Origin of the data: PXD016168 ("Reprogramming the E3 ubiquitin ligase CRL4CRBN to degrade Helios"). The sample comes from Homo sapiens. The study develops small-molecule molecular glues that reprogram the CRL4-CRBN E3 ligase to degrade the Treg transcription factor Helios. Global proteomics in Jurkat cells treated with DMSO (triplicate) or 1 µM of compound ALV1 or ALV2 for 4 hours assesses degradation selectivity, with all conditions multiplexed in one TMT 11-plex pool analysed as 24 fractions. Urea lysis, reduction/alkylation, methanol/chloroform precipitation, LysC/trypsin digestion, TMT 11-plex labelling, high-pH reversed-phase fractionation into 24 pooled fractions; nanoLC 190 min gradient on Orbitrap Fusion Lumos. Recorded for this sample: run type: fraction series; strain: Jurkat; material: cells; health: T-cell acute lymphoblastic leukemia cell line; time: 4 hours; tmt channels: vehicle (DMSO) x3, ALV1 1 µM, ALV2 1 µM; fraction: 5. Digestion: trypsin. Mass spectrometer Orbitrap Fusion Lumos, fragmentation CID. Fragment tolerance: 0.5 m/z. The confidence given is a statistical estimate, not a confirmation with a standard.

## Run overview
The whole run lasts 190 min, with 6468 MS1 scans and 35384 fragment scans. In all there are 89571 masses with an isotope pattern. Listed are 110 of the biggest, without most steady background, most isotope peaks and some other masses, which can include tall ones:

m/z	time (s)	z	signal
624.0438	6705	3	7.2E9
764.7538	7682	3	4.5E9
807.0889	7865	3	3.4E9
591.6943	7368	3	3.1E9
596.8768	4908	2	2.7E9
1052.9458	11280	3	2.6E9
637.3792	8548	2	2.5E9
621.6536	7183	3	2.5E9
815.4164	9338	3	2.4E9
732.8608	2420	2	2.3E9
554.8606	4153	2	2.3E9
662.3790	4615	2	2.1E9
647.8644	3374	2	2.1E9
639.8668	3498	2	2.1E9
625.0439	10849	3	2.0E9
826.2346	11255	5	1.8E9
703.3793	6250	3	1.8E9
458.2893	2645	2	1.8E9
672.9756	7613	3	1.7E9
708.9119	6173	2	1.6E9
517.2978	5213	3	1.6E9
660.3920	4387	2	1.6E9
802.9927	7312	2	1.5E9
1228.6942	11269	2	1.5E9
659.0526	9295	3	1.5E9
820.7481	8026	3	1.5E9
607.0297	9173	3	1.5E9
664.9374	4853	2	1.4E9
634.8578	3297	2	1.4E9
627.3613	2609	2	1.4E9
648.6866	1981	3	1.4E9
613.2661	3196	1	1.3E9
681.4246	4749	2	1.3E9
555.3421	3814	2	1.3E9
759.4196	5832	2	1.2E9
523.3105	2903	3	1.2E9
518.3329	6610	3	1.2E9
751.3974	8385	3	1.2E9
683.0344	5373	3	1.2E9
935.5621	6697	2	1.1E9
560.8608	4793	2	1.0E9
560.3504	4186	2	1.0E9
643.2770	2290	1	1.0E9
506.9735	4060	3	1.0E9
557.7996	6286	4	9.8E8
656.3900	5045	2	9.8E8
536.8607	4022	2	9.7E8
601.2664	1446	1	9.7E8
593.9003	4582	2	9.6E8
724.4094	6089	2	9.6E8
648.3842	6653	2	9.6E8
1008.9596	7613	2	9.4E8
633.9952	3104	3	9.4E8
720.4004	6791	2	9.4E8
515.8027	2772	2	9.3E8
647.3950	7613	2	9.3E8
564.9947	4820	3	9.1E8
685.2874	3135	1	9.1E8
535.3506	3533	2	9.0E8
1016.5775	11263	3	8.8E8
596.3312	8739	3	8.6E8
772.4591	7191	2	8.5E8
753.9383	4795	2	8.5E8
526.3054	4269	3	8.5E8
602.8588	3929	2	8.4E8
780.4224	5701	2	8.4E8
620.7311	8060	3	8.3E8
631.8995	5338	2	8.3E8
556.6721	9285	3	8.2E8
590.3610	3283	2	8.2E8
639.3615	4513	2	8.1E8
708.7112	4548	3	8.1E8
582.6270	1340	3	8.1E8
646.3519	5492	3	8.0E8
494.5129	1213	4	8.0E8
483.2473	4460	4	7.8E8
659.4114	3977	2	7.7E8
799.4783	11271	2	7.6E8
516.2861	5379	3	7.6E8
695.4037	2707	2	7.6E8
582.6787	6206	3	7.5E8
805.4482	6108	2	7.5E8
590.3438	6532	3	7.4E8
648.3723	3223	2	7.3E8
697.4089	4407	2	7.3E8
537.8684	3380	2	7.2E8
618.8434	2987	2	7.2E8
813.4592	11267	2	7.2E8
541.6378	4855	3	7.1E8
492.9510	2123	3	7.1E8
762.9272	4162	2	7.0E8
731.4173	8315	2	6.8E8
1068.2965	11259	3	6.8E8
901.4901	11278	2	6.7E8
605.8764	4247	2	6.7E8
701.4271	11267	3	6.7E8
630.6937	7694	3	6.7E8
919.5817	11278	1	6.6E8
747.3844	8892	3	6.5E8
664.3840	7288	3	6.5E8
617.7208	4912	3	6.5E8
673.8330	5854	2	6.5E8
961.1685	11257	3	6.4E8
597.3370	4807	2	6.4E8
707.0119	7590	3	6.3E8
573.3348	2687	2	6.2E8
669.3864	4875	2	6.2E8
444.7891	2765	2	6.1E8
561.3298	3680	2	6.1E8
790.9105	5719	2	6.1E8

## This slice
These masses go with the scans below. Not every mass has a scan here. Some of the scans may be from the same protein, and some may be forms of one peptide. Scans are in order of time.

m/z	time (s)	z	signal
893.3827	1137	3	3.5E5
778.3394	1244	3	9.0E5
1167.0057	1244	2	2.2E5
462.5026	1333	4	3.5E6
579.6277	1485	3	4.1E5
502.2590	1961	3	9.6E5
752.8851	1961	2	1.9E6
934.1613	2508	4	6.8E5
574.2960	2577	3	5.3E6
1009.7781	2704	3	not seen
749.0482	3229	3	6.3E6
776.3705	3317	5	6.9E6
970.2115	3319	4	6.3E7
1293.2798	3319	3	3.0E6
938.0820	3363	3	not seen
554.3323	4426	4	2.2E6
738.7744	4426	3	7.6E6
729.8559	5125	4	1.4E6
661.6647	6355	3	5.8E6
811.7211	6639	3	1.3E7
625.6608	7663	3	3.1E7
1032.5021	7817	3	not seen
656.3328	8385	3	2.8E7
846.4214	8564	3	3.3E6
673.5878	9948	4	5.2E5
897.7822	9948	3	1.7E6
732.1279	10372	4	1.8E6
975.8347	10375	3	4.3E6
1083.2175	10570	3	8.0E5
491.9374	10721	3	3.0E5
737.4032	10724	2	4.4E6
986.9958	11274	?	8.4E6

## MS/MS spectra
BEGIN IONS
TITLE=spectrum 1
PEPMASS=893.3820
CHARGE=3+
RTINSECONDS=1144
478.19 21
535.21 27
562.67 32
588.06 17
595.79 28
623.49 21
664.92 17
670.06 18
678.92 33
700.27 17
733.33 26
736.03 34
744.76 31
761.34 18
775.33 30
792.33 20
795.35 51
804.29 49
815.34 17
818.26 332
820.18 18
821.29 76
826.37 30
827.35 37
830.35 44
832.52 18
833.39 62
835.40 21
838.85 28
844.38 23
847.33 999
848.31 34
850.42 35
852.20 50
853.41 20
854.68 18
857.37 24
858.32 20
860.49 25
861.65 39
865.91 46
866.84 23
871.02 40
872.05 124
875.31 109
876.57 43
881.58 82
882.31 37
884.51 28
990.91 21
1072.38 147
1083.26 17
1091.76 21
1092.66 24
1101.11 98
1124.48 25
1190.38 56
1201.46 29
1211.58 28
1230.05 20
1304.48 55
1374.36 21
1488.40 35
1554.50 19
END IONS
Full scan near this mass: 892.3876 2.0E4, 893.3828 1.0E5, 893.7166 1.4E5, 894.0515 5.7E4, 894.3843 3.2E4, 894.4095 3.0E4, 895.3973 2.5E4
Candidate: (tmt)-SGGNSYGSGGASYNPGSHGGYGGGSGGGS (highly likely, 90%)
Source protein: Interleukin enhancer-binding factor 3 (ILF3, Q12906)
Fragment assignments: 1072.38 = b21(2+) | 1101.11 = b22(2+) | 1190.38 = y15 | 1304.48 = y16 | 795.35 = b6 | 852.20 = b7 | 744.76 = b14(2+) | 1201.46 = b25(2+) | 1211.58 = b12 | 595.79 = y15(2+) | 535.21 = y8 | 478.19 = y7 | 990.91 = b20(2+) | 1554.50 = y18

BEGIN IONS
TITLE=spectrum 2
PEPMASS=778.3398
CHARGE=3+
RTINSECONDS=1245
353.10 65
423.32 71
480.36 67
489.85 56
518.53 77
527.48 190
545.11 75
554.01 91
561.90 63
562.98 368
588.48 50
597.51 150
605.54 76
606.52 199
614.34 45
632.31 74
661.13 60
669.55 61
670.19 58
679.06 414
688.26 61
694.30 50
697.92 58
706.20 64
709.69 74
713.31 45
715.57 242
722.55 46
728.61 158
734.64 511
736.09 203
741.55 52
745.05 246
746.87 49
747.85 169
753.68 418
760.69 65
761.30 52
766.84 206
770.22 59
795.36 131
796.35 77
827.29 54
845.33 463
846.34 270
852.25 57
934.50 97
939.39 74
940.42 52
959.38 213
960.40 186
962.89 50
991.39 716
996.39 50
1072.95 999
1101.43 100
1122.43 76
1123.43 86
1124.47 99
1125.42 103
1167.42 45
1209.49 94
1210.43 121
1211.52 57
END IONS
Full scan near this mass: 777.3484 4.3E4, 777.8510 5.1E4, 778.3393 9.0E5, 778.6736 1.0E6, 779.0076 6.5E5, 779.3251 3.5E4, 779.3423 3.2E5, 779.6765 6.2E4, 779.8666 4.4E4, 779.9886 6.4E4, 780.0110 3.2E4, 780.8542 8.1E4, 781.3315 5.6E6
Against scan 1, this peptide measures about 345.13 Da lighter. The peaks in common include that scan's b6, b7, b14(2+), b20(2+) and b22(2+). Moved by the same mass: that scan's y15 to 845.33 (y10 here), y16 to 959.38 (y11 here), y18 to 1209.49 (y13 here).
Candidate: (tmt)-SGGNSYGSGGASYNPGSHGGYGGG (almost certain, 99%)
Source protein: Interleukin enhancer-binding factor 3 (ILF3, Q12906)
Fragment assignments: 1072.95 = b21(2+) | 991.39 = b20(2+) | 845.33 = y10 | 679.06 = b13-18(2+) | 562.98 = b11(2+) | 846.34 = y10+i | 745.05 = b14(2+) | 959.38 = y11 | 736.09 = b14-18(2+) | 606.52 = b12(2+) | 597.51 = b12-18(2+) | 795.36 = b6 | 1101.43 = b22(2+) | 1124.47 = b11 | 1209.49 = y13 | 796.35 = b6+i | 1122.43 = y12 | 632.31 = b5 | 939.39 = b8 | 353.10 = y4 | 561.90 = y12(2+) | 697.92 = y16(2+) | 852.25 = b7 | 827.29 = y10-18 | 940.42 = b8+i | 996.39 = b9 | 614.34 = b5-18

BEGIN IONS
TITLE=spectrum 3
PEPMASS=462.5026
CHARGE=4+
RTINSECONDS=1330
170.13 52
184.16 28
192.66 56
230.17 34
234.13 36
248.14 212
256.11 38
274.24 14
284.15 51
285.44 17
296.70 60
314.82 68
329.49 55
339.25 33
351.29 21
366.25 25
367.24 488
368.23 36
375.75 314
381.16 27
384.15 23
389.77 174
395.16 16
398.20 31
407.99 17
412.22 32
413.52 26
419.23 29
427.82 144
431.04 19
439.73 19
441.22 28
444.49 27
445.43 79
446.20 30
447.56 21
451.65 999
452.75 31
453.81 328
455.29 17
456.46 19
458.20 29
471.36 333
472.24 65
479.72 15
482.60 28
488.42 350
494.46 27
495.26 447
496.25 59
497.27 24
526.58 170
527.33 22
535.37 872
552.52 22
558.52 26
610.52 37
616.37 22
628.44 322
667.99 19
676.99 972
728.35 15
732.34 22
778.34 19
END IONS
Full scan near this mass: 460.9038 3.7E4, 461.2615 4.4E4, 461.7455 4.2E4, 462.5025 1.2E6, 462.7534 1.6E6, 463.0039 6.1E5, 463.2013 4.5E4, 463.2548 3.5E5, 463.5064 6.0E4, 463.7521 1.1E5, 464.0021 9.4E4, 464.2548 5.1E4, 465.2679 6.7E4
Candidate: (tmt)-HQPWQSPERPLSR (almost certain, 99%)
Source protein: Zinc phosphodiesterase ELAC protein 2 (ELAC2, Q9BQ52)
Fragment assignments: 451.65 = y11(3+) | 676.99 = y11(2+) | 535.37 = y9(2+) | 367.24 = b1 | 495.26 = b2 | 488.42 = b6-18(2+) or y12-18(3+) | 471.36 = y8(2+) | 453.81 = b5(2+) | 628.44 = y5 or y10(2+) | 248.14 = b2(2+) | 389.77 = b4(2+) | 526.58 = y9-18(2+) or y9-17(2+) | 427.82 = y7(2+) | 496.25 = b2+i | 368.23 = b1+i | 339.25 = a1

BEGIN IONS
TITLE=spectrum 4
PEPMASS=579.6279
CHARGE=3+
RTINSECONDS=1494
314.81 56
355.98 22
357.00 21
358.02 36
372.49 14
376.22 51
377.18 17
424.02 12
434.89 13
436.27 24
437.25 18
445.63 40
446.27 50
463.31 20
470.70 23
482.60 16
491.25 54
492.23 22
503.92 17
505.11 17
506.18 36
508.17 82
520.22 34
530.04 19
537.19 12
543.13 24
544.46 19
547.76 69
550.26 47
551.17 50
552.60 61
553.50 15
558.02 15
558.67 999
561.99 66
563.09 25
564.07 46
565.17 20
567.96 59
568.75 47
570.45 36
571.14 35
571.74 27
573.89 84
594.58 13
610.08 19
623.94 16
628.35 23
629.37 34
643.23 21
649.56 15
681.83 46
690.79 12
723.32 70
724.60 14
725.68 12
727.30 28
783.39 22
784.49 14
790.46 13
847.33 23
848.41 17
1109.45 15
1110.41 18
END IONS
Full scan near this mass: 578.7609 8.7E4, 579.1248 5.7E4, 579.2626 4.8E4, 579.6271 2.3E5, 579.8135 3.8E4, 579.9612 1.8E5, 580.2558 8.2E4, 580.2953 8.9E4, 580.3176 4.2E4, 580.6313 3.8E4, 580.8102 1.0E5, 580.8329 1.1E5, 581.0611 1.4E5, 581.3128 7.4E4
Candidate: (tmt)-QM(ox)VQDFDHDK(tmt) (almost certain, 98%)
Source protein: Centrosomal protein of 152 kDa (CEP152, O94986)
Fragment assignments: 558.67 = y7-18(2+) or y7-17(2+) | 573.89 = prec-18(3+) | 491.25 = y2 | 376.22 = y1 | 445.63 = y5(2+) | 628.35 = y3 | 847.33 = b5 | 492.23 = y2+i | 377.18 = y1+i

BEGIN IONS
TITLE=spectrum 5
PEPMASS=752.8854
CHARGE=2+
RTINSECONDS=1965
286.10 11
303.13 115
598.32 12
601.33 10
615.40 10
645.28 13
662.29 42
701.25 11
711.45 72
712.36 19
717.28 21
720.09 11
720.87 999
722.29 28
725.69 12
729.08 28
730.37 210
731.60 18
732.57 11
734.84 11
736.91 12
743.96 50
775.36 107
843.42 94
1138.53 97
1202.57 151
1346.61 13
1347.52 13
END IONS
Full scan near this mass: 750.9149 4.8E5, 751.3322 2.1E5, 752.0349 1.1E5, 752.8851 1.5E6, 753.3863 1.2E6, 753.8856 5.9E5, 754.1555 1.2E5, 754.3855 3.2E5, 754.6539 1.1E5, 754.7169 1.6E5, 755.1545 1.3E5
Candidate: (tmt)-SLGQDIPM(ox)DQR (highly likely, 90%)
Source protein: E3 ubiquitin-protein ligase HUWE1 (HUWE1, Q7Z6Z7)
Fragment assignments: 730.37 = b5 | 1202.57 = b9 | 303.13 = y2 | 775.36 = y6 | 843.42 = b6 | 743.96 = prec-18(2+) | 662.29 = y5 | 598.32 = b4-17

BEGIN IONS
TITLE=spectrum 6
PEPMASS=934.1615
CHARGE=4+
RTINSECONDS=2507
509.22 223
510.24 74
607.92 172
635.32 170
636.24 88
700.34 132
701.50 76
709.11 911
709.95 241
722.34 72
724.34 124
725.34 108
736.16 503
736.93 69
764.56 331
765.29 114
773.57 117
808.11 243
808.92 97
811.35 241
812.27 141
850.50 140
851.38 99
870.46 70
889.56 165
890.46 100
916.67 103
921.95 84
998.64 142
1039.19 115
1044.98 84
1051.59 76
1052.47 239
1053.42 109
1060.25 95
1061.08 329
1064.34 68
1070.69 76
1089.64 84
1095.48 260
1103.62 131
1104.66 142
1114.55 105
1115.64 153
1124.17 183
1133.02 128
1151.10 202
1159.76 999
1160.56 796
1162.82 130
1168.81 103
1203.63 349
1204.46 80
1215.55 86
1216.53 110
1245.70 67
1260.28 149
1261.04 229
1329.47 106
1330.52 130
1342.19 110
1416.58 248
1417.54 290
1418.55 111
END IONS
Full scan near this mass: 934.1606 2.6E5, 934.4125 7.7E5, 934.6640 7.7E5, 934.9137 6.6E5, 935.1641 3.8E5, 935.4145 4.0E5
Candidate: (tmt)-QGGYSQSN(deam)YNSPGSGQNYSGPPSSYQSSQGGYGR (about even, 50%); else (tmt)-QGGYSQSNYN(deam)SPGSGQNYSGPPSSYQSSQGGYGR (less likely, 20%); else (tmt)-QGGYSQ(deam)SNYNSPGSGQNYSGPPSSYQSSQGGYGR (less likely, 15%); else other (less likely, 15%)
These differ only in where the modification sits.
Source protein: Interleukin enhancer-binding factor 3 (ILF3, Q12906), if the peptide is right
Fragment assignments for the first candidate: 1159.76 = y23(2+) | 736.16 = y14(2+) | 764.56 = y15(2+) | 1416.58 = b11 | 811.35 = y8 | 1052.47 = b8 | 509.22 = y5 | 635.32 = b4 | 889.56 = y17(2+) | 1260.28 = y25(2+) | 812.27 = y8+i | 850.50 = b6 | 724.34 = y7 | 1039.19 = y20(2+) | 1053.42 = b8+i | 851.38 = b6+i | 636.24 = b4+i | 1215.55 = b9 | 1051.59 = b18-18(2+) | 510.24 = y5+i | 722.34 = b5

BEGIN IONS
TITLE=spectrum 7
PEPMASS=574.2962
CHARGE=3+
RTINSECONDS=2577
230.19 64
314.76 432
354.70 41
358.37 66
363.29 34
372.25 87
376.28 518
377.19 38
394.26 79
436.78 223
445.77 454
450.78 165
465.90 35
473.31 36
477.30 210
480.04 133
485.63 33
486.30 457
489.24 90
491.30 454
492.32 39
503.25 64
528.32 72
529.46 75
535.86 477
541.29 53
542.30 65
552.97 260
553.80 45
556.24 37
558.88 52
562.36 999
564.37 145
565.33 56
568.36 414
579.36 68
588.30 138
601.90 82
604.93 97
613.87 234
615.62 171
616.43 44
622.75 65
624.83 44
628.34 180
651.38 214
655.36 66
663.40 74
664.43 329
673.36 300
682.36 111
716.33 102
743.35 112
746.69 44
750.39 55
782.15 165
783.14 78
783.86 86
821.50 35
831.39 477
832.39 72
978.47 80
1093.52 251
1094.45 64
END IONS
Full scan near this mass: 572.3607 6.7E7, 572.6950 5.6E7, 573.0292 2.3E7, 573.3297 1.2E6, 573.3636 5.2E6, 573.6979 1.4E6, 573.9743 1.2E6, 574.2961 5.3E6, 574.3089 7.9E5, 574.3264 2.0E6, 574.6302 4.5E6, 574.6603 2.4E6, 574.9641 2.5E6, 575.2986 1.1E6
Relative to scan 4, the neutral mass is about 16.00 Da lighter. The peaks in common include that scan's y1, y2, y3 and y5(2+). Shifted by that mass: scan 4's b5 to 831.39.
Candidate: (tmt)-QMVQDFDHDK(tmt) (almost certain, 99%)
Source protein: Centrosomal protein of 152 kDa (CEP152, O94986)
Fragment assignments: 376.28 = y1 | 831.39 = b5 | 445.77 = y5(2+) | 491.30 = y2 | 314.76 = y3(2+) | 568.36 = prec-18(3+) | 664.43 = b9-18(2+) | 673.36 = b9(2+) | 1093.52 = b7 | 436.78 = y5-18(2+) | 628.34 = y3 | 615.62 = b8(2+) | 588.30 = b3 | 743.35 = y4 | 682.36 = y9(2+) | 716.33 = b4 | 489.24 = b2 | 372.25 = y4(2+) | 978.47 = b6 | 832.39 = b5+i | 1094.45 = b7+i | 503.25 = y6(2+) | 492.32 = y2+i | 377.19 = y1+i | 473.31 = y2-18

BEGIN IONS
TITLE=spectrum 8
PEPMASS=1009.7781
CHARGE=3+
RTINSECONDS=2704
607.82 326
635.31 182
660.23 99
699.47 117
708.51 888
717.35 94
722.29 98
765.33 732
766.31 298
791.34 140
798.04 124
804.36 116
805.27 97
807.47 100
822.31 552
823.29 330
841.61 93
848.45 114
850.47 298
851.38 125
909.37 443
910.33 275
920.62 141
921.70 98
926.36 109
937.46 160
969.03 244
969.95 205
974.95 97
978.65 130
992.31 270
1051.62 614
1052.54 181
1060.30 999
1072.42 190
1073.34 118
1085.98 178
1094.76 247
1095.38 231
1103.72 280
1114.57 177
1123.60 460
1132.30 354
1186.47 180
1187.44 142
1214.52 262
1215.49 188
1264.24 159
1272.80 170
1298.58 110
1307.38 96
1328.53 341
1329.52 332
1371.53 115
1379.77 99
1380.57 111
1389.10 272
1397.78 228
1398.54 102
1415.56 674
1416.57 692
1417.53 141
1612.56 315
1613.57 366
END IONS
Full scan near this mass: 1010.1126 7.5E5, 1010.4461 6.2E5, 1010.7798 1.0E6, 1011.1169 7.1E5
Candidate: (tmt)-QGGYSQSNYNSPGSGQNYSGPPSSYQS (almost certain, 98%)
Source protein: Interleukin enhancer-binding factor 3 (ILF3, Q12906)
Fragment assignments: 1060.30 = b18(2+) | 765.33 = y7 | 1416.57 = b11+i | 1415.56 = b11 | 822.31 = y8 | 909.37 = y9 | 1613.57 = y16+i | 1132.30 = b20(2+) | 1328.53 = b10 | 1329.52 = b10+i | 823.29 = y8+i | 607.82 = b9(2+) | 1612.56 = y16 | 766.31 = y7+i | 850.47 = b6 | 1103.72 = b19(2+) | 910.33 = y9+i | 1214.52 = b9 | 1397.78 = b25(2+) | 1072.42 = y10 | 1215.49 = b9+i | 635.31 = b4 | 1186.47 = y11 | 1272.80 = b23(2+) | 937.46 = b7 | 1187.44 = y11+i | 978.65 = b17(2+) | 851.38 = b6+i | 1073.34 = y10+i | 804.36 = y8-18 | 1371.53 = y13 | 848.45 = b15-18(2+) | 722.29 = b5

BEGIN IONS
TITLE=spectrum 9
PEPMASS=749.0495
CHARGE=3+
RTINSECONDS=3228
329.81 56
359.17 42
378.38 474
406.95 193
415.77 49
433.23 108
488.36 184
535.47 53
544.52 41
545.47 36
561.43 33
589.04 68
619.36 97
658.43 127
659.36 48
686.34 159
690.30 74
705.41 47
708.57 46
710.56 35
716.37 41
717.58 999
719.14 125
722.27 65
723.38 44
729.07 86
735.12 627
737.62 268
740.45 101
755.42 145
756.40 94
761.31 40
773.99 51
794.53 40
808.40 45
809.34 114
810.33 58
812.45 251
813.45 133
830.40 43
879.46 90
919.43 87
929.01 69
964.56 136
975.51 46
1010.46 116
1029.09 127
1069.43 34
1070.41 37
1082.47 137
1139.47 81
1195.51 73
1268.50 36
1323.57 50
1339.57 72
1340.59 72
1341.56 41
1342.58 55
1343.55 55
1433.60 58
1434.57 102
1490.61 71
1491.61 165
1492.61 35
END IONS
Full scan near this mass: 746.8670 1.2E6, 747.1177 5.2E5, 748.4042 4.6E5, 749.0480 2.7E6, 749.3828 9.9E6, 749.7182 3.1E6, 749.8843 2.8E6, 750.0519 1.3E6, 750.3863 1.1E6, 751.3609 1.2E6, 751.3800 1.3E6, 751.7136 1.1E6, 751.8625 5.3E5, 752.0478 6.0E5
Candidate: (tmt)-SYNQSPYSNYGPPQGK(tmt) (almost certain, 99%)
Source protein: Interleukin enhancer-binding factor 3 (ILF3, Q12906)
Fragment assignments: 717.58 = b10(2+) | 378.38 = y5(2+) | 812.45 = y6 | 406.95 = y6(2+) | 488.36 = y7(2+) | 755.42 = y5 | 813.45 = y6+i | 658.43 = y4 | 719.14 = y11(2+) | 809.34 = b5 | 433.23 = y2 | 1139.47 = b8-17 | 1339.57 = y10 | 1340.59 = y10+i | 1490.61 = b11 | 589.04 = y9(2+) | 722.27 = b4 | 810.33 = b5+i | 1433.60 = b10 | 329.81 = y4(2+) | 659.36 = y4+i | 975.51 = y7 | 359.17 = y1-17 | 1069.43 = b7 | 561.43 = y3

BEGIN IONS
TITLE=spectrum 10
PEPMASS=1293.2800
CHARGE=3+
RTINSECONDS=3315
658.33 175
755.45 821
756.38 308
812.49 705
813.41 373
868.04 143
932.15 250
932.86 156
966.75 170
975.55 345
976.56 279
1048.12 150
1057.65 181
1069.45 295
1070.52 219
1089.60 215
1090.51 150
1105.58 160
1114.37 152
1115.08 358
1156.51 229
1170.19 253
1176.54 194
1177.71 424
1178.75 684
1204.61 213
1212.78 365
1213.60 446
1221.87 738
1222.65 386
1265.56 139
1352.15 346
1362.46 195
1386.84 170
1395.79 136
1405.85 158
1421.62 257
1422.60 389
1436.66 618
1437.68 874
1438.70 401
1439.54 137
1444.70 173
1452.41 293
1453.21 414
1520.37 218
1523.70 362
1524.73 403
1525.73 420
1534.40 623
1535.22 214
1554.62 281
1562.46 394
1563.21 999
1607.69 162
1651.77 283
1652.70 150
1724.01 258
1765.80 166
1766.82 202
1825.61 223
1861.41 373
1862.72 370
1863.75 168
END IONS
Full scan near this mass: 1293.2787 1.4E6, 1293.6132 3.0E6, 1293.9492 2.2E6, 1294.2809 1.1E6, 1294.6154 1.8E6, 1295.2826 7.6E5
Against scan 9, the neutral mass is about 1632.69 Da heavier. The peaks in common include that scan's y4, y5, y6 and y7.
Candidate: (tmt)-PSYGSGYQSHQGQQQSYNQSPYSNYGPPQGK(tmt) (almost certain, 99%)
Source protein: Interleukin enhancer-binding factor 3 (ILF3, Q12906)
Fragment assignments: 755.45 = y5 | 1221.87 = b20(2+) | 812.49 = y6 | 1436.66 = y11 | 1524.73 = b25-18(2+) | 1562.46 = b26(2+) | 813.41 = y6+i | 1862.72 = b15 | 1523.70 = y12 | 975.55 = y7 | 756.38 = y5+i | 1069.45 = b8 | 1452.41 = b24(2+) | 1651.77 = y13 | 1421.62 = b11 | 932.15 = b15(2+) | 1156.51 = b9 | 1070.52 = b8+i | 1089.60 = y8 | 1766.82 = y14+i | 1176.54 = y9 | 658.33 = y4 | 1863.75 = b15+i | 1765.80 = y14 | 1114.37 = b18(2+) | 1652.70 = y13+i | 1090.51 = y8+i | 1048.12 = b17-18(2+) | 868.04 = b14(2+) | 1265.56 = a10

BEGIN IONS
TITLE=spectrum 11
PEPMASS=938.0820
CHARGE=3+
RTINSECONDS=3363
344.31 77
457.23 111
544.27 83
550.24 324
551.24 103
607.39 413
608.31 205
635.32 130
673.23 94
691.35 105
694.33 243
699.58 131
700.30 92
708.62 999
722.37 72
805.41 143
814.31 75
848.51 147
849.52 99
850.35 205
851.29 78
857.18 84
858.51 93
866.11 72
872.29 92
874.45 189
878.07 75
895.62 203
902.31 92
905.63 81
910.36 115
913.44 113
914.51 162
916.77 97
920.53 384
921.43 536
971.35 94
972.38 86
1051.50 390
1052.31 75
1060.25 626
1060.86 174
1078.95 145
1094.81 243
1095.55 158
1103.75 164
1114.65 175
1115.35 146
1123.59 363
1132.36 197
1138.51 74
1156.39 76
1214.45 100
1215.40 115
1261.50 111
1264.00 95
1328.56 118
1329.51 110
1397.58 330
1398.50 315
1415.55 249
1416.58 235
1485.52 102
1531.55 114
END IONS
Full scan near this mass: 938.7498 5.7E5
Compared with scan 8, the neutral mass is about 215.09 Da lighter. Recurring here: scan 8's b4, b5, b6, b9, b10, b11, b18(2+) and b19(2+). Moved by the same mass: that scan's y7 to 550.24 (y5 here), y8 to 607.39 (y6 here), y9 to 694.33 (y7 here), y11 to 971.35 (y9 here), y13 to 1156.39 (y11 here).
Candidate: (tmt)-QGGYSQSNYNSPGSGQNYSGPPSSY (almost certain, 99%)
Source protein: Interleukin enhancer-binding factor 3 (ILF3, Q12906)
Fragment assignments: 708.62 = b11(2+) | 1060.25 = b18(2+) | 921.43 = b16(2+) | 607.39 = y6 | 1051.50 = b8 | 1397.58 = y14 | 550.24 = y5 | 1398.50 = y14+i | 1415.55 = b11 | 694.33 = y7 | 1416.58 = b11+i | 850.35 = b6 | 608.31 = y6+i | 1103.75 = b19(2+) | 848.51 = b15-18(2+) | 635.32 = b4 | 1328.56 = b10 | 1329.51 = b10+i | 551.24 = y5+i | 1214.45 = b9 | 971.35 = y9 | 851.29 = b6+i | 1156.39 = y11 | 1052.31 = b8+i | 1138.51 = y11-18 | 722.37 = b5

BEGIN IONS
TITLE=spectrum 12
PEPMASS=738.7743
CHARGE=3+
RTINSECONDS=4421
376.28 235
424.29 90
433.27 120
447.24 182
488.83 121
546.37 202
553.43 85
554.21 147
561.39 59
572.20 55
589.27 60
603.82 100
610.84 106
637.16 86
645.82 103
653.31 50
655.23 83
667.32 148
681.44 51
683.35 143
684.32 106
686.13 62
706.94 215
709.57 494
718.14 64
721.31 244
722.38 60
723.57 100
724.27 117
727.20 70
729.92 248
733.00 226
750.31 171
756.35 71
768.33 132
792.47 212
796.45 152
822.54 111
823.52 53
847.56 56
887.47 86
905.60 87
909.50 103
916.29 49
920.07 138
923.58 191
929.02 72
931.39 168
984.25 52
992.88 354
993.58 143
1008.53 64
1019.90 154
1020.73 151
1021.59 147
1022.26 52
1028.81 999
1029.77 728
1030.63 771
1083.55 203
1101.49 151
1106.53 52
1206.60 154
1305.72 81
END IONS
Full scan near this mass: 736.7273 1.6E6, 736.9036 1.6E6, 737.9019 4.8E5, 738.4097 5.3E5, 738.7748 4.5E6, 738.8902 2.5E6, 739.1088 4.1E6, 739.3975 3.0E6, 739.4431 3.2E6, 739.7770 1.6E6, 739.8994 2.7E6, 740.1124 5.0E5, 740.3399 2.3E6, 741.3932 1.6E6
Candidate: (tmt)-PNGANILVTEENK(tmt)K(tmt) (almost certain, 99%)
Source protein: E3 ubiquitin-protein ligase HUWE1 (HUWE1, Q7Z6Z7)
Fragment assignments: 709.57 = y8(2+) | 376.28 = y1 | 546.37 = b9-18(2+) | 1206.60 = y6 | 796.45 = b6 | 683.35 = b5 | 920.07 = b13(2+) | 488.83 = y4(2+) | 610.84 = b10-18(2+) | 909.50 = b7 | 603.82 = y6(2+) | 424.29 = b2-17 or y3(2+) | 887.47 = y12(2+) | 553.43 = y5(2+) | 1305.72 = y7 | 1008.53 = b8 | 847.56 = y3 | 653.31 = y7(2+)

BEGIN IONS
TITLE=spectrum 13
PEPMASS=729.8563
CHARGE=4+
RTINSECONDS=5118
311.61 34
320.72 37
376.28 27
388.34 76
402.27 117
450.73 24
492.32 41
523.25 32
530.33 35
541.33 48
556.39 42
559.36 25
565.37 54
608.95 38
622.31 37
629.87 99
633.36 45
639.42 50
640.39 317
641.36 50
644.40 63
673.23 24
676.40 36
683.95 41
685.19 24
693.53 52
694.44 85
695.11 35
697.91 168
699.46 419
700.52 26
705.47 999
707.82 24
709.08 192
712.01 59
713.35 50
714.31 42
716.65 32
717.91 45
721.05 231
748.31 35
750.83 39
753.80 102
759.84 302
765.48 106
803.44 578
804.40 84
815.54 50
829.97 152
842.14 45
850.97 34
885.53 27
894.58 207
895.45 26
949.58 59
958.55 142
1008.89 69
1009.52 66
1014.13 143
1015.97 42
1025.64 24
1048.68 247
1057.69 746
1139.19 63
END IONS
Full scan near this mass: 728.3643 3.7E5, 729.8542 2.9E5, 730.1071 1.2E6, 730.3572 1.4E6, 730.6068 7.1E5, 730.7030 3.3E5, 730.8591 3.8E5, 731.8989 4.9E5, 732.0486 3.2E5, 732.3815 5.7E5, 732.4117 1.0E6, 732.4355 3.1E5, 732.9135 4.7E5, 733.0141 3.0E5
Candidate: (tmt)-HSSVYPTQEELEAVQNM(ox)VSHTER (almost certain, 99%)
Source protein: Interleukin enhancer-binding factor 3 (ILF3, Q12906)
Fragment assignments: 705.47 = y18(3+) | 1057.69 = y18(2+) | 803.44 = b5 | 640.39 = b4 | 759.84 = y19(3+) | 1048.68 = y18-18(2+) | 894.58 = y15(2+) | 709.08 = y12(2+) | 829.97 = y14(2+) | 958.55 = y16(2+) | 402.27 = b5(2+) | 765.48 = y13(2+) | 753.80 = y19-18(3+) | 629.87 = b9(2+) | 694.44 = b10(2+) | 804.40 = b5+i | 1139.19 = y19(2+) | 644.40 = y11(2+) | 641.36 = b4+i | 815.54 = b12(2+) | 541.33 = b3 | 750.83 = b11(2+) | 622.31 = b4-18 | 523.25 = b3-18

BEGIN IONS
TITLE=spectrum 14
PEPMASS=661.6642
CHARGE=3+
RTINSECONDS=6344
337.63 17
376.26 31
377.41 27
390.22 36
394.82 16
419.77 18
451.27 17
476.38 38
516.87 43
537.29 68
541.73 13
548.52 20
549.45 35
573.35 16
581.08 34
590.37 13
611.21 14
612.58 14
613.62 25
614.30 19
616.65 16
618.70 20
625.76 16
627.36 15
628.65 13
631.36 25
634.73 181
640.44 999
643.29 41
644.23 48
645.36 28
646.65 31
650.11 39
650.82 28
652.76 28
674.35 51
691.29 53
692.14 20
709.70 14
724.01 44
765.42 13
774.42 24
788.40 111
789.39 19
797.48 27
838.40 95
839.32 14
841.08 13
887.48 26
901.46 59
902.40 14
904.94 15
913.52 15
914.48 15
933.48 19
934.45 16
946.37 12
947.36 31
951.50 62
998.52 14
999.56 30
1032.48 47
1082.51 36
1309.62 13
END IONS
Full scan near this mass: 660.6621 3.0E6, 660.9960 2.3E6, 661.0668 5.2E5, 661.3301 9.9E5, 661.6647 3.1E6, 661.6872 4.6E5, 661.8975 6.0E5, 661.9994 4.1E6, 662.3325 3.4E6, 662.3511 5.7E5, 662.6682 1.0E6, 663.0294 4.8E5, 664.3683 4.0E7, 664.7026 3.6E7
Candidate: (tmt)-M(ox)NAEFIMLNHFSQR (almost certain, 99%)
Source protein: Zinc phosphodiesterase ELAC protein 2 (ELAC2, Q9BQ52)
Fragment assignments: 788.40 = y6 | 838.40 = b5 | 537.29 = y4 | 951.50 = b6 | 901.46 = y7 | 691.29 = b4 | 1032.48 = y8 | 724.01 = b10(2+) | 516.87 = y8(2+) | 1082.51 = b7 | 390.22 = y3 | 797.48 = b11(2+) | 692.14 = b4+i | 789.39 = y6+i | 839.32 = b5+i | 902.40 = y7+i | 1309.62 = b9

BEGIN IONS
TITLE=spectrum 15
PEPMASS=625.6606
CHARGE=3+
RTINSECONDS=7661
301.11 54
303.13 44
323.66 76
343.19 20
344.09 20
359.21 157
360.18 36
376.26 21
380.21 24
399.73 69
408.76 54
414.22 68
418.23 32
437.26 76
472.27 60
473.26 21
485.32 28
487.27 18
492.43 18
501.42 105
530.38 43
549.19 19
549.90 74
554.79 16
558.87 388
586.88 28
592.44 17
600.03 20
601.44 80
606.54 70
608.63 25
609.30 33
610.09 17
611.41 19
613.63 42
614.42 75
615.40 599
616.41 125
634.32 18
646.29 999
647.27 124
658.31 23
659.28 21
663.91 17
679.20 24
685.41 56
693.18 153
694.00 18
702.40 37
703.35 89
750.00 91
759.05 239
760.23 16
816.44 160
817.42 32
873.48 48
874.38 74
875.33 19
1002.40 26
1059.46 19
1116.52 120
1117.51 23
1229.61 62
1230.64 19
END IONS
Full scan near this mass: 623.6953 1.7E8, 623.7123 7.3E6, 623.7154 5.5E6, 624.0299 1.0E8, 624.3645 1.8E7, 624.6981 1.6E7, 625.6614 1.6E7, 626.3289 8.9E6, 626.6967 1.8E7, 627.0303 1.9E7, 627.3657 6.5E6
Candidate: (tmt)-AIAMSLGQDIPMDQR (almost certain, 99%)
Source protein: E3 ubiquitin-protein ligase HUWE1 (HUWE1, Q7Z6Z7)
Fragment assignments: 646.29 = y5 | 615.40 = b10(2+) | 558.87 = b9(2+) | 816.44 = b6 | 647.27 = y5+i | 1116.52 = b9 | 501.42 = b8(2+) | 703.35 = b5 | 437.26 = b7(2+) | 323.66 = y5(2+) | 874.38 = y7 | 549.90 = b9-18(2+) | 414.22 = b2 | 1229.61 = b10 | 685.41 = b5-18 | 301.11 = b1 | 873.48 = b7 | 303.13 = y2 | 530.38 = y9(2+) | 817.42 = b6+i | 418.23 = y3 | 485.32 = b3 | 586.88 = y10(2+) | 1002.40 = y8 | 380.21 = y6(2+) | 1117.51 = b9+i | 875.33 = y7+i | 1230.64 = b10+i | 1059.46 = y9 | 549.19 = y4

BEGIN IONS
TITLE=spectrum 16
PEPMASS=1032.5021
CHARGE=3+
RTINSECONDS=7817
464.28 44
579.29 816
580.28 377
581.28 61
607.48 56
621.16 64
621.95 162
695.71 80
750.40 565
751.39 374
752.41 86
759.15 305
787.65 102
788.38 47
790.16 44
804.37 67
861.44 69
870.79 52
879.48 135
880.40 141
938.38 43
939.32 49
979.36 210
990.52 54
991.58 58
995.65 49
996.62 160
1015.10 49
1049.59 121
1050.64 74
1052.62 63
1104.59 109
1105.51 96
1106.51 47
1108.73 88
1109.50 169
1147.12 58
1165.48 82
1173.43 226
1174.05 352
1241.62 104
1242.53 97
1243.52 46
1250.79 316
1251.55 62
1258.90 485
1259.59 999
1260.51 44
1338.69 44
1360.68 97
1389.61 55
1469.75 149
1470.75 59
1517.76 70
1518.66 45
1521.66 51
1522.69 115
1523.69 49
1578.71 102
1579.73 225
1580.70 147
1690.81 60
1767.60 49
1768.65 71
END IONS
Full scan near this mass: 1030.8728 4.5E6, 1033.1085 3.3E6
Candidate: (tmt)-FSDPQWN(deam)HFQGPSC(cam)QGLEPYNK(tmt) (about even, 40%); else (tmt)-FSDPQWNHFQGPSC(cam)Q(deam)GLEPYNK(tmt) (less likely, 20%); else (tmt)-FSDPQWNHFQGPSC(cam)QGLEPYNK(tmt) selected as M+1 (less likely, 15%); else (tmt)-FSDPQWNHFQ(deam)GPSC(cam)QGLEPYNK(tmt) (less likely, 5%); else other (less likely, 20%)
Either deamidation, or the instrument picked a heavier isotope.
Source protein: Centrosomal protein of 152 kDa (CEP152, O94986)
Fragment assignments for the first candidate: 1259.59 = y19(2+) | 579.29 = b3 | 750.40 = y4 | 580.28 = b3+i | 1173.43 = b18(2+) | 1109.50 = b17(2+) | 621.95 = b8(2+) | 880.40 = b13(2+) | 879.48 = y5 | 1049.59 = y7 | 787.65 = b11(2+) | 1578.71 = y12 | 1050.64 = y7+i | 1517.76 = b10 | 861.44 = y5-18 | 804.37 = b5 | 1052.62 = b16(2+) | 1389.61 = b9 | 990.52 = b6 | 1521.66 = y11 | 1015.10 = b15-18(2+) | 1518.66 = b10+i | 464.28 = b2 | 790.16 = y12(2+)

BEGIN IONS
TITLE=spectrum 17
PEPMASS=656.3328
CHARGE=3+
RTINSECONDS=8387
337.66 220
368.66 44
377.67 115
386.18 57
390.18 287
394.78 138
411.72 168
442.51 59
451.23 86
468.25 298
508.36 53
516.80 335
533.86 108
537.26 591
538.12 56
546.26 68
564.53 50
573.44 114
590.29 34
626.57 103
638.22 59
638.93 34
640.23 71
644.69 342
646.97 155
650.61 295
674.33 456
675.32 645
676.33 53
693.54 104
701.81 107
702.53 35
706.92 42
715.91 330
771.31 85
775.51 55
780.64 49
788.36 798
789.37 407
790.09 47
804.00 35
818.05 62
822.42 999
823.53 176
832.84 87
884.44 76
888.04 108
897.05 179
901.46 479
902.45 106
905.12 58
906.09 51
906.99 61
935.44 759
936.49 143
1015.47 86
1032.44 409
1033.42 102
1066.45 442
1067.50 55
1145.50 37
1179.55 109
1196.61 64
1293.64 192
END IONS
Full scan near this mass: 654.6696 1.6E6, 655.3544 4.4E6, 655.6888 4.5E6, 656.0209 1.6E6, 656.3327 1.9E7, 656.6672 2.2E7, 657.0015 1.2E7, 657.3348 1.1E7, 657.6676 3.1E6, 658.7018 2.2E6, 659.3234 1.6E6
Relative to scan 14, this peptide measures about 15.99 Da lighter. Shared peaks include that scan's y3, y4, y6, y7, y8 and y8(2+). Moved by the same mass: that scan's b4 to 675.32, b5 to 822.42, b6 to 935.44, b7 to 1066.45, b9 to 1293.64.
Candidate: (tmt)-MNAEFIMLNHFSQR (almost certain, 99%)
Source protein: Zinc phosphodiesterase ELAC protein 2 (ELAC2, Q9BQ52)
Fragment assignments: 822.42 = b5 | 788.36 = y6 | 935.44 = b6 | 675.32 = b4 | 537.26 = y4 | 901.46 = y7 | 674.33 = y5 | 1066.45 = b7 | 1032.44 = y8 | 516.80 = y8(2+) | 715.91 = b10(2+) | 468.25 = b6(2+) | 650.61 = prec-18(3+) | 390.18 = y3 | 337.66 = y5(2+) | 1293.64 = b9 | 897.05 = b13(2+) | 823.53 = b5+i | 411.72 = b5(2+) | 646.97 = y10(2+) | 936.49 = b6+i | 394.78 = y6(2+) | 573.44 = y9(2+) | 1179.55 = b8 | 533.86 = b7(2+) | 888.04 = b13-18(2+) | 902.45 = y7+i | 1033.42 = y8+i | 832.84 = b12(2+) | 451.23 = y7(2+) | 1015.47 = y8-17 | 771.31 = y6-17 | 884.44 = y7-17 | 546.26 = b3 | 538.12 = y4+i | 1067.50 = b7+i | 676.33 = b4+i | 706.92 = b10-18(2+) | 1145.50 = y9 | 804.00 = y13(2+) | 702.53 = y11-18(2+) | 590.29 = b8(2+)

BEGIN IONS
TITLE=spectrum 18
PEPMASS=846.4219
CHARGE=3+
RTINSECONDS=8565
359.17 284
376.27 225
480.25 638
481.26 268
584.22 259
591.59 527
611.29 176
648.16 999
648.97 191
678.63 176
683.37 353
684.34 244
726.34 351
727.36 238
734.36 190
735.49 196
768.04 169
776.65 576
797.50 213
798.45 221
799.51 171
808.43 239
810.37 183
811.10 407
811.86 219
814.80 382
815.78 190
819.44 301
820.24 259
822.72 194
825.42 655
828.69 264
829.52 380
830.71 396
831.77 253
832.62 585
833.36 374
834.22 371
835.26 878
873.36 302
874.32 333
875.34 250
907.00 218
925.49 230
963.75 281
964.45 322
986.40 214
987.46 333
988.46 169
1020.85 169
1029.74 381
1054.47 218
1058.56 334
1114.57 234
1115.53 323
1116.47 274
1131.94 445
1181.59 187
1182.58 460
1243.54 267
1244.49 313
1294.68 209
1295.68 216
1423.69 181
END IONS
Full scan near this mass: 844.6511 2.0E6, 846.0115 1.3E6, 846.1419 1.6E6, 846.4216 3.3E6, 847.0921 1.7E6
Candidate: (tmt)-EPQVNQQQLQQLM(ox)DMGFTR selected as M+1 (about even, 45%); else (tmt)-EPQVNQQ(deam)QLQQLM(ox)DMGFTR (less likely, 25%); else (tmt)-EPQVNQQQLQ(deam)QLM(ox)DMGFTR (less likely, 10%); else (tmt)-EPQVN(deam)QQQLQQLM(ox)DMGFTR (less likely, 10%); else other (less likely, 10%)
Either deamidation, or the instrument picked a heavier isotope.
Source protein: E3 ubiquitin-protein ligase HUWE1 (HUWE1, Q7Z6Z7)
Fragment assignments for the first candidate: 648.16 = b9(2+) | 480.25 = y4 | 832.62 = b12(2+) | 683.37 = b4 | 726.34 = y6 | 873.36 = y7 | 359.17 = b1 | 963.75 = b14(2+) | 481.26 = y4+i | 584.22 = b3 | 1114.57 = y9 | 925.49 = b6 | 986.40 = y8 | 797.50 = b5 | 1294.68 = b9 | 1181.59 = b8 or b18(2+) | 678.63 = y11(2+) | 611.29 = y5

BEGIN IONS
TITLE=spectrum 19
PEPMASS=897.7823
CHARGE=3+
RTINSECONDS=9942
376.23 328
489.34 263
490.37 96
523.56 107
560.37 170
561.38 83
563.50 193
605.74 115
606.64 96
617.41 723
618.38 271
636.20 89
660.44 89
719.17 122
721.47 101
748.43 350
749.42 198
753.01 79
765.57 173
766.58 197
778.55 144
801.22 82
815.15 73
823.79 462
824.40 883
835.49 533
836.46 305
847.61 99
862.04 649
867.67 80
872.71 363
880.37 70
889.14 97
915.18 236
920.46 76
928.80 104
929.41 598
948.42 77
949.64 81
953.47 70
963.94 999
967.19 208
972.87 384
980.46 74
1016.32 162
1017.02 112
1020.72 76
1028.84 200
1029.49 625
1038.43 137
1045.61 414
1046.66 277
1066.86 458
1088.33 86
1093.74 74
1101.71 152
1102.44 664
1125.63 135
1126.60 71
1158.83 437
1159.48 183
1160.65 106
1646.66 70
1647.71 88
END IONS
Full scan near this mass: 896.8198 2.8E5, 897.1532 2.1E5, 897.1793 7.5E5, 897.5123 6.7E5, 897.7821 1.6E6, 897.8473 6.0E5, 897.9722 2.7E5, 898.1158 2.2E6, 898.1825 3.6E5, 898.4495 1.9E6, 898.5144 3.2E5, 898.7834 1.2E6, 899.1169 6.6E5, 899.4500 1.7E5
Candidate: (tmt)-VIWHGMGDSC(cam)C(cam)NPLSMGAIK(tmt) (almost certain, 99%)
Source protein: Palmitoyl-protein thioesterase 1 (PPT1, P50897)
Fragment assignments: 963.94 = y16(2+) | 617.41 = y4 | 1102.44 = b18(2+) | 929.41 = b14(2+) | 835.49 = y6 | 823.79 = b12(2+) | 1066.86 = b17(2+) | 1158.83 = b19(2+) | 1045.61 = y8 | 972.87 = b15(2+) | 872.71 = b13(2+) | 748.43 = y5 | 376.23 = y1 | 836.46 = y6+i | 1046.66 = y8+i | 618.38 = y4+i | 489.34 = y2 | 1028.84 = b16-18(2+) | 749.42 = y5+i | 563.50 = b8(2+) | 765.57 = b4 | 560.37 = y3 | 1038.43 = b16(2+) | 1125.63 = y18(2+) or b8 | 523.56 = y8(2+) | 490.37 = y2+i | 660.44 = y10(2+) | 1647.71 = b12+i | 561.38 = y3+i | 948.42 = y7 | 953.47 = b6 | 1646.66 = b12

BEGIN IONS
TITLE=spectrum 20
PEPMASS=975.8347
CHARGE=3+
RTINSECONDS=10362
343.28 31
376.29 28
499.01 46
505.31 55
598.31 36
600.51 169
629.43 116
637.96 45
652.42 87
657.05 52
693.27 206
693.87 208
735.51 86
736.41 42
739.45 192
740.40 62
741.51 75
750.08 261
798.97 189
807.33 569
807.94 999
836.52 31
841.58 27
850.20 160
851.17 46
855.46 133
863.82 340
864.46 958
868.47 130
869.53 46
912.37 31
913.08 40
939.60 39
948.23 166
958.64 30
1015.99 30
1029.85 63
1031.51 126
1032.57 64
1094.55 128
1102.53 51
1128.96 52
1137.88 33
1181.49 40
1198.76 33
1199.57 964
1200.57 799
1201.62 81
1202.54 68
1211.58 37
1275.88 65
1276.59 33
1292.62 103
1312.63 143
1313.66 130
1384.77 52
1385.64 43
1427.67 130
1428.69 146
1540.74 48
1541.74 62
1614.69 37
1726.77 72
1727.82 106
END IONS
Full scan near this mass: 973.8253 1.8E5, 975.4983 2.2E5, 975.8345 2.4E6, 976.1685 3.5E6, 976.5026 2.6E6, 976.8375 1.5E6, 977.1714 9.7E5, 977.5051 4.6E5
Candidate: (tmt)-LPSAHTC(cam)FNQLDLPAYESFEK(tmt) (almost certain, 99%)
Source protein: E3 ubiquitin-protein ligase HUWE1 (HUWE1, Q7Z6Z7)
Fragment assignments: 1199.57 = y8 | 1200.57 = y8+i | 807.33 = b12(2+) | 863.82 = b13(2+) | 750.08 = b11(2+) | 693.27 = b10(2+) | 739.45 = y4 | 600.51 = y8(2+) | 948.23 = b15(2+) | 1428.69 = y10+i | 1312.63 = y9 | 1427.67 = y10 | 1313.66 = y9+i | 868.47 = y5 | 1031.51 = y6 | 629.43 = b9(2+) | 1292.62 = y20(2+) | 652.42 = y3 | 735.51 = b5 | 1726.77 = b13 | 1275.88 = b20(2+) | 1032.57 = y6+i | 740.40 = y4+i | 505.31 = y2 | 657.05 = y9(2+) | 1102.53 = y7 | 1540.74 = y11 | 869.53 = y5+i | 736.41 = b5+i | 1181.49 = y8-18 | 1211.58 = b19(2+) | 598.31 = b4 | 343.28 = b1 | 836.52 = b6 | 912.37 = b14(2+) | 376.29 = y1

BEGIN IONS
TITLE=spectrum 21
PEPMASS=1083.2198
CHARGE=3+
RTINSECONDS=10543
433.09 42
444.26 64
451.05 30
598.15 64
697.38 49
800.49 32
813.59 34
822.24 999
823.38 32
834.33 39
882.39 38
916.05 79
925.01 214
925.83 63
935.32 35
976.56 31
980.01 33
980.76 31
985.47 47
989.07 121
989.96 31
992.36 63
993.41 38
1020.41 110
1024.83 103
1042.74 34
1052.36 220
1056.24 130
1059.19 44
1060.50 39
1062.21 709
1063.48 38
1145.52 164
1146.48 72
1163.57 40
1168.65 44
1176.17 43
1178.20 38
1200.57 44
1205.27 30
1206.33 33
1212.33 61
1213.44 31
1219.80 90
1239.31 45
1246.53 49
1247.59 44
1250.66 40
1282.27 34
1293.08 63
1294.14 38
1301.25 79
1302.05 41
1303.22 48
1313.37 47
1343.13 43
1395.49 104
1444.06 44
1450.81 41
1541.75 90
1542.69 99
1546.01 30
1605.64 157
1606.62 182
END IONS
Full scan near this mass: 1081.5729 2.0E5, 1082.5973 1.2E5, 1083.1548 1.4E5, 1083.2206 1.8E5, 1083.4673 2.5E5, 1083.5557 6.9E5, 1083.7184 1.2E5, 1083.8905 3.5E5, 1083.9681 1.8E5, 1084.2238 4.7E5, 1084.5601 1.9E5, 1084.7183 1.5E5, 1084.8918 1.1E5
Candidate: (tmt)-ELAQNASSDTPM(ox)DPVTFIQTLPSDLRR (about even, 60%); else other (about even, 40%)
Source protein: E3 ubiquitin-protein ligase HUWE1 (HUWE1, Q7Z6Z7), if the peptide is right
Fragment assignments: 822.24 = y14(2+) | 1052.36 = y18(2+) | 1606.62 = b13+i | 1145.52 = b9 | 1605.64 = b13 | 1146.48 = b9+i | 1246.53 = b10 | 1247.59 = b10+i | 1546.01 = y13

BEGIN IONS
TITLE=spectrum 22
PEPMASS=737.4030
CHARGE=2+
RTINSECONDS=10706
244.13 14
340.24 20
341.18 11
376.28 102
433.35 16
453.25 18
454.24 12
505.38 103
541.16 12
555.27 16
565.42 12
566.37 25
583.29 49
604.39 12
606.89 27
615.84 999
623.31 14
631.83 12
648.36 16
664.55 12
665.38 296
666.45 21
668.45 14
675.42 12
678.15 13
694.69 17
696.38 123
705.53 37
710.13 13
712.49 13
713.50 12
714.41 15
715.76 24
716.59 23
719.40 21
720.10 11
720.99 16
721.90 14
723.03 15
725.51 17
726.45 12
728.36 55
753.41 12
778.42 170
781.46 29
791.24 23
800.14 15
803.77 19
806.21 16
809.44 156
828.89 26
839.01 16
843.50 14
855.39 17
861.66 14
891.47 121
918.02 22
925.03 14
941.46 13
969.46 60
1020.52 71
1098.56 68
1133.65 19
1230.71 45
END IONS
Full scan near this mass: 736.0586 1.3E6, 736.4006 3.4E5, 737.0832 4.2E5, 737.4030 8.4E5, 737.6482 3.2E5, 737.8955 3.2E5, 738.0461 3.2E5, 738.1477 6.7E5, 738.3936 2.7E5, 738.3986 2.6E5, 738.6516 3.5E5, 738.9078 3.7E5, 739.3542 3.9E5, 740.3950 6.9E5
Candidate: GWPLELLC(cam)EK(tmt) (highly likely, 90%); else GWPLELIC(cam)EK(tmt) (less likely, 10%)
Mass alone cannot separate the I and L versions.
Source protein: Interleukin enhancer-binding factor 3 (ILF3, Q12906) (or a close relative)
Fragment assignments for the first candidate: 615.84 = y8(2+) | 665.38 = y3 | 778.42 = y4 | 809.44 = b7 | 696.38 = b6 | 891.47 = y5 | 505.38 = y2 | 376.28 = y1 | 1020.52 = y6 | 1098.56 = b9 | 969.46 = b8 | 728.36 = prec-18(2+) | 583.29 = b5 | 1230.71 = y8 | 781.46 = a7 | 606.89 = y8-18(2+) | 666.45 = y3+i

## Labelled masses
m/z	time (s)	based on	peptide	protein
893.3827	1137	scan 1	(tmt)-SGGNSYGSGGASYNPGSHGGYGGGSGGGS	ILF3
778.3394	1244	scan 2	(tmt)-SGGNSYGSGGASYNPGSHGGYGGG	ILF3
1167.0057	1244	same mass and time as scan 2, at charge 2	(tmt)-SGGNSYGSGGASYNPGSHGGYGGG	ILF3
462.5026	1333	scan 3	(tmt)-HQPWQSPERPLSR	ELAC2
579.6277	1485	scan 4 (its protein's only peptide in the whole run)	(tmt)-QM(ox)VQDFDHDK(tmt)	CEP152 (rests on one peptide)
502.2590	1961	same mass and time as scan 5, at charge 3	(tmt)-SLGQDIPM(ox)DQR	HUWE1
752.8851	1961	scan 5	(tmt)-SLGQDIPM(ox)DQR	HUWE1
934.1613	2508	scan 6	(tmt)-QGGYSQSN(deam)YNSPGSGQNYSGPPSSYQSSQGGYGR (only a guess)	ILF3, if the peptide is right
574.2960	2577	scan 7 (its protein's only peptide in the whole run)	(tmt)-QMVQDFDHDK(tmt)	CEP152 (rests on one peptide)
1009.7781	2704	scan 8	(tmt)-QGGYSQSNYNSPGSGQNYSGPPSSYQS	ILF3
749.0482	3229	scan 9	(tmt)-SYNQSPYSNYGPPQGK(tmt)	ILF3
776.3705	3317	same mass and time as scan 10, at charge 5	(tmt)-PSYGSGYQSHQGQQQSYNQSPYSNYGPPQGK(tmt)	ILF3
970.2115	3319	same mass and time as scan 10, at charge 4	(tmt)-PSYGSGYQSHQGQQQSYNQSPYSNYGPPQGK(tmt)	ILF3
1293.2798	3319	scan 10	(tmt)-PSYGSGYQSHQGQQQSYNQSPYSNYGPPQGK(tmt)	ILF3
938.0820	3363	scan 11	(tmt)-QGGYSQSNYNSPGSGQNYSGPPSSY	ILF3
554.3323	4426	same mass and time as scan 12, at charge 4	(tmt)-PNGANILVTEENK(tmt)K(tmt)	HUWE1
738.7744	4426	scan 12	(tmt)-PNGANILVTEENK(tmt)K(tmt)	HUWE1
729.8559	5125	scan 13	(tmt)-HSSVYPTQEELEAVQNM(ox)VSHTER	ILF3
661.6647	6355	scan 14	(tmt)-M(ox)NAEFIMLNHFSQR	ELAC2
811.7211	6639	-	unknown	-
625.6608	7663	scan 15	(tmt)-AIAMSLGQDIPMDQR	HUWE1
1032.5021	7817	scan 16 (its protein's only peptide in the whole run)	(tmt)-FSDPQWN(deam)HFQGPSC(cam)QGLEPYNK(tmt) (uncertain)	CEP152 (rests on one peptide)
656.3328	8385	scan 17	(tmt)-MNAEFIMLNHFSQR	ELAC2
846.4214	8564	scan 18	(tmt)-EPQVNQQQLQQLM(ox)DMGFTR selected as M+1 (uncertain)	HUWE1
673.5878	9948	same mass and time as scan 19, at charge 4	(tmt)-VIWHGMGDSC(cam)C(cam)NPLSMGAIK(tmt)	PPT1
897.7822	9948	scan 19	(tmt)-VIWHGMGDSC(cam)C(cam)NPLSMGAIK(tmt)	PPT1
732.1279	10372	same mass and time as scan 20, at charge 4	(tmt)-LPSAHTC(cam)FNQLDLPAYESFEK(tmt)	HUWE1
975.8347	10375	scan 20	(tmt)-LPSAHTC(cam)FNQLDLPAYESFEK(tmt)	HUWE1
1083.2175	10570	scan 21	(tmt)-ELAQNASSDTPM(ox)DPVTFIQTLPSDLRR (uncertain)	HUWE1, if the peptide is right
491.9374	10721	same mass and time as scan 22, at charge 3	GWPLELLC(cam)EK(tmt)	ILF3 (or a close relative)
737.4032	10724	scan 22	GWPLELLC(cam)EK(tmt)	ILF3 (or a close relative)
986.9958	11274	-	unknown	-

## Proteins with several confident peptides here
- Scans 1, 2, 8, 9, 10, 11, 13 and 22: 8 peptides of Interleukin enhancer-binding factor 3 (ILF3, Q12906). These scans cover residues 18-40, 248-257, 743-773, 816-844 and 850-876 of its 894 residues. 1 of the peptides could also come from a close relative. Scan 6 may belong here too.
- Scans 3, 14 and 17: 2 peptides of Zinc phosphodiesterase ELAC protein 2 (ELAC2, Q9BQ52). These scans cover residues 194-206 and 715-728 of its 826 residues.
- Scans 4, 7 and 16: 2 peptides of Centrosomal protein of 152 kDa (CEP152, O94986). These scans cover residues 171-192 and 658-667 of its 1710 residues.
- Scans 5, 12, 15, 18 and 20: 5 peptides of E3 ubiquitin-protein ligase HUWE1 (HUWE1, Q7Z6Z7). These scans cover residues 1314-1332, 1378-1392, 4191-4204 and 4335-4355 of its 4374 residues. Scan 21 may belong here too.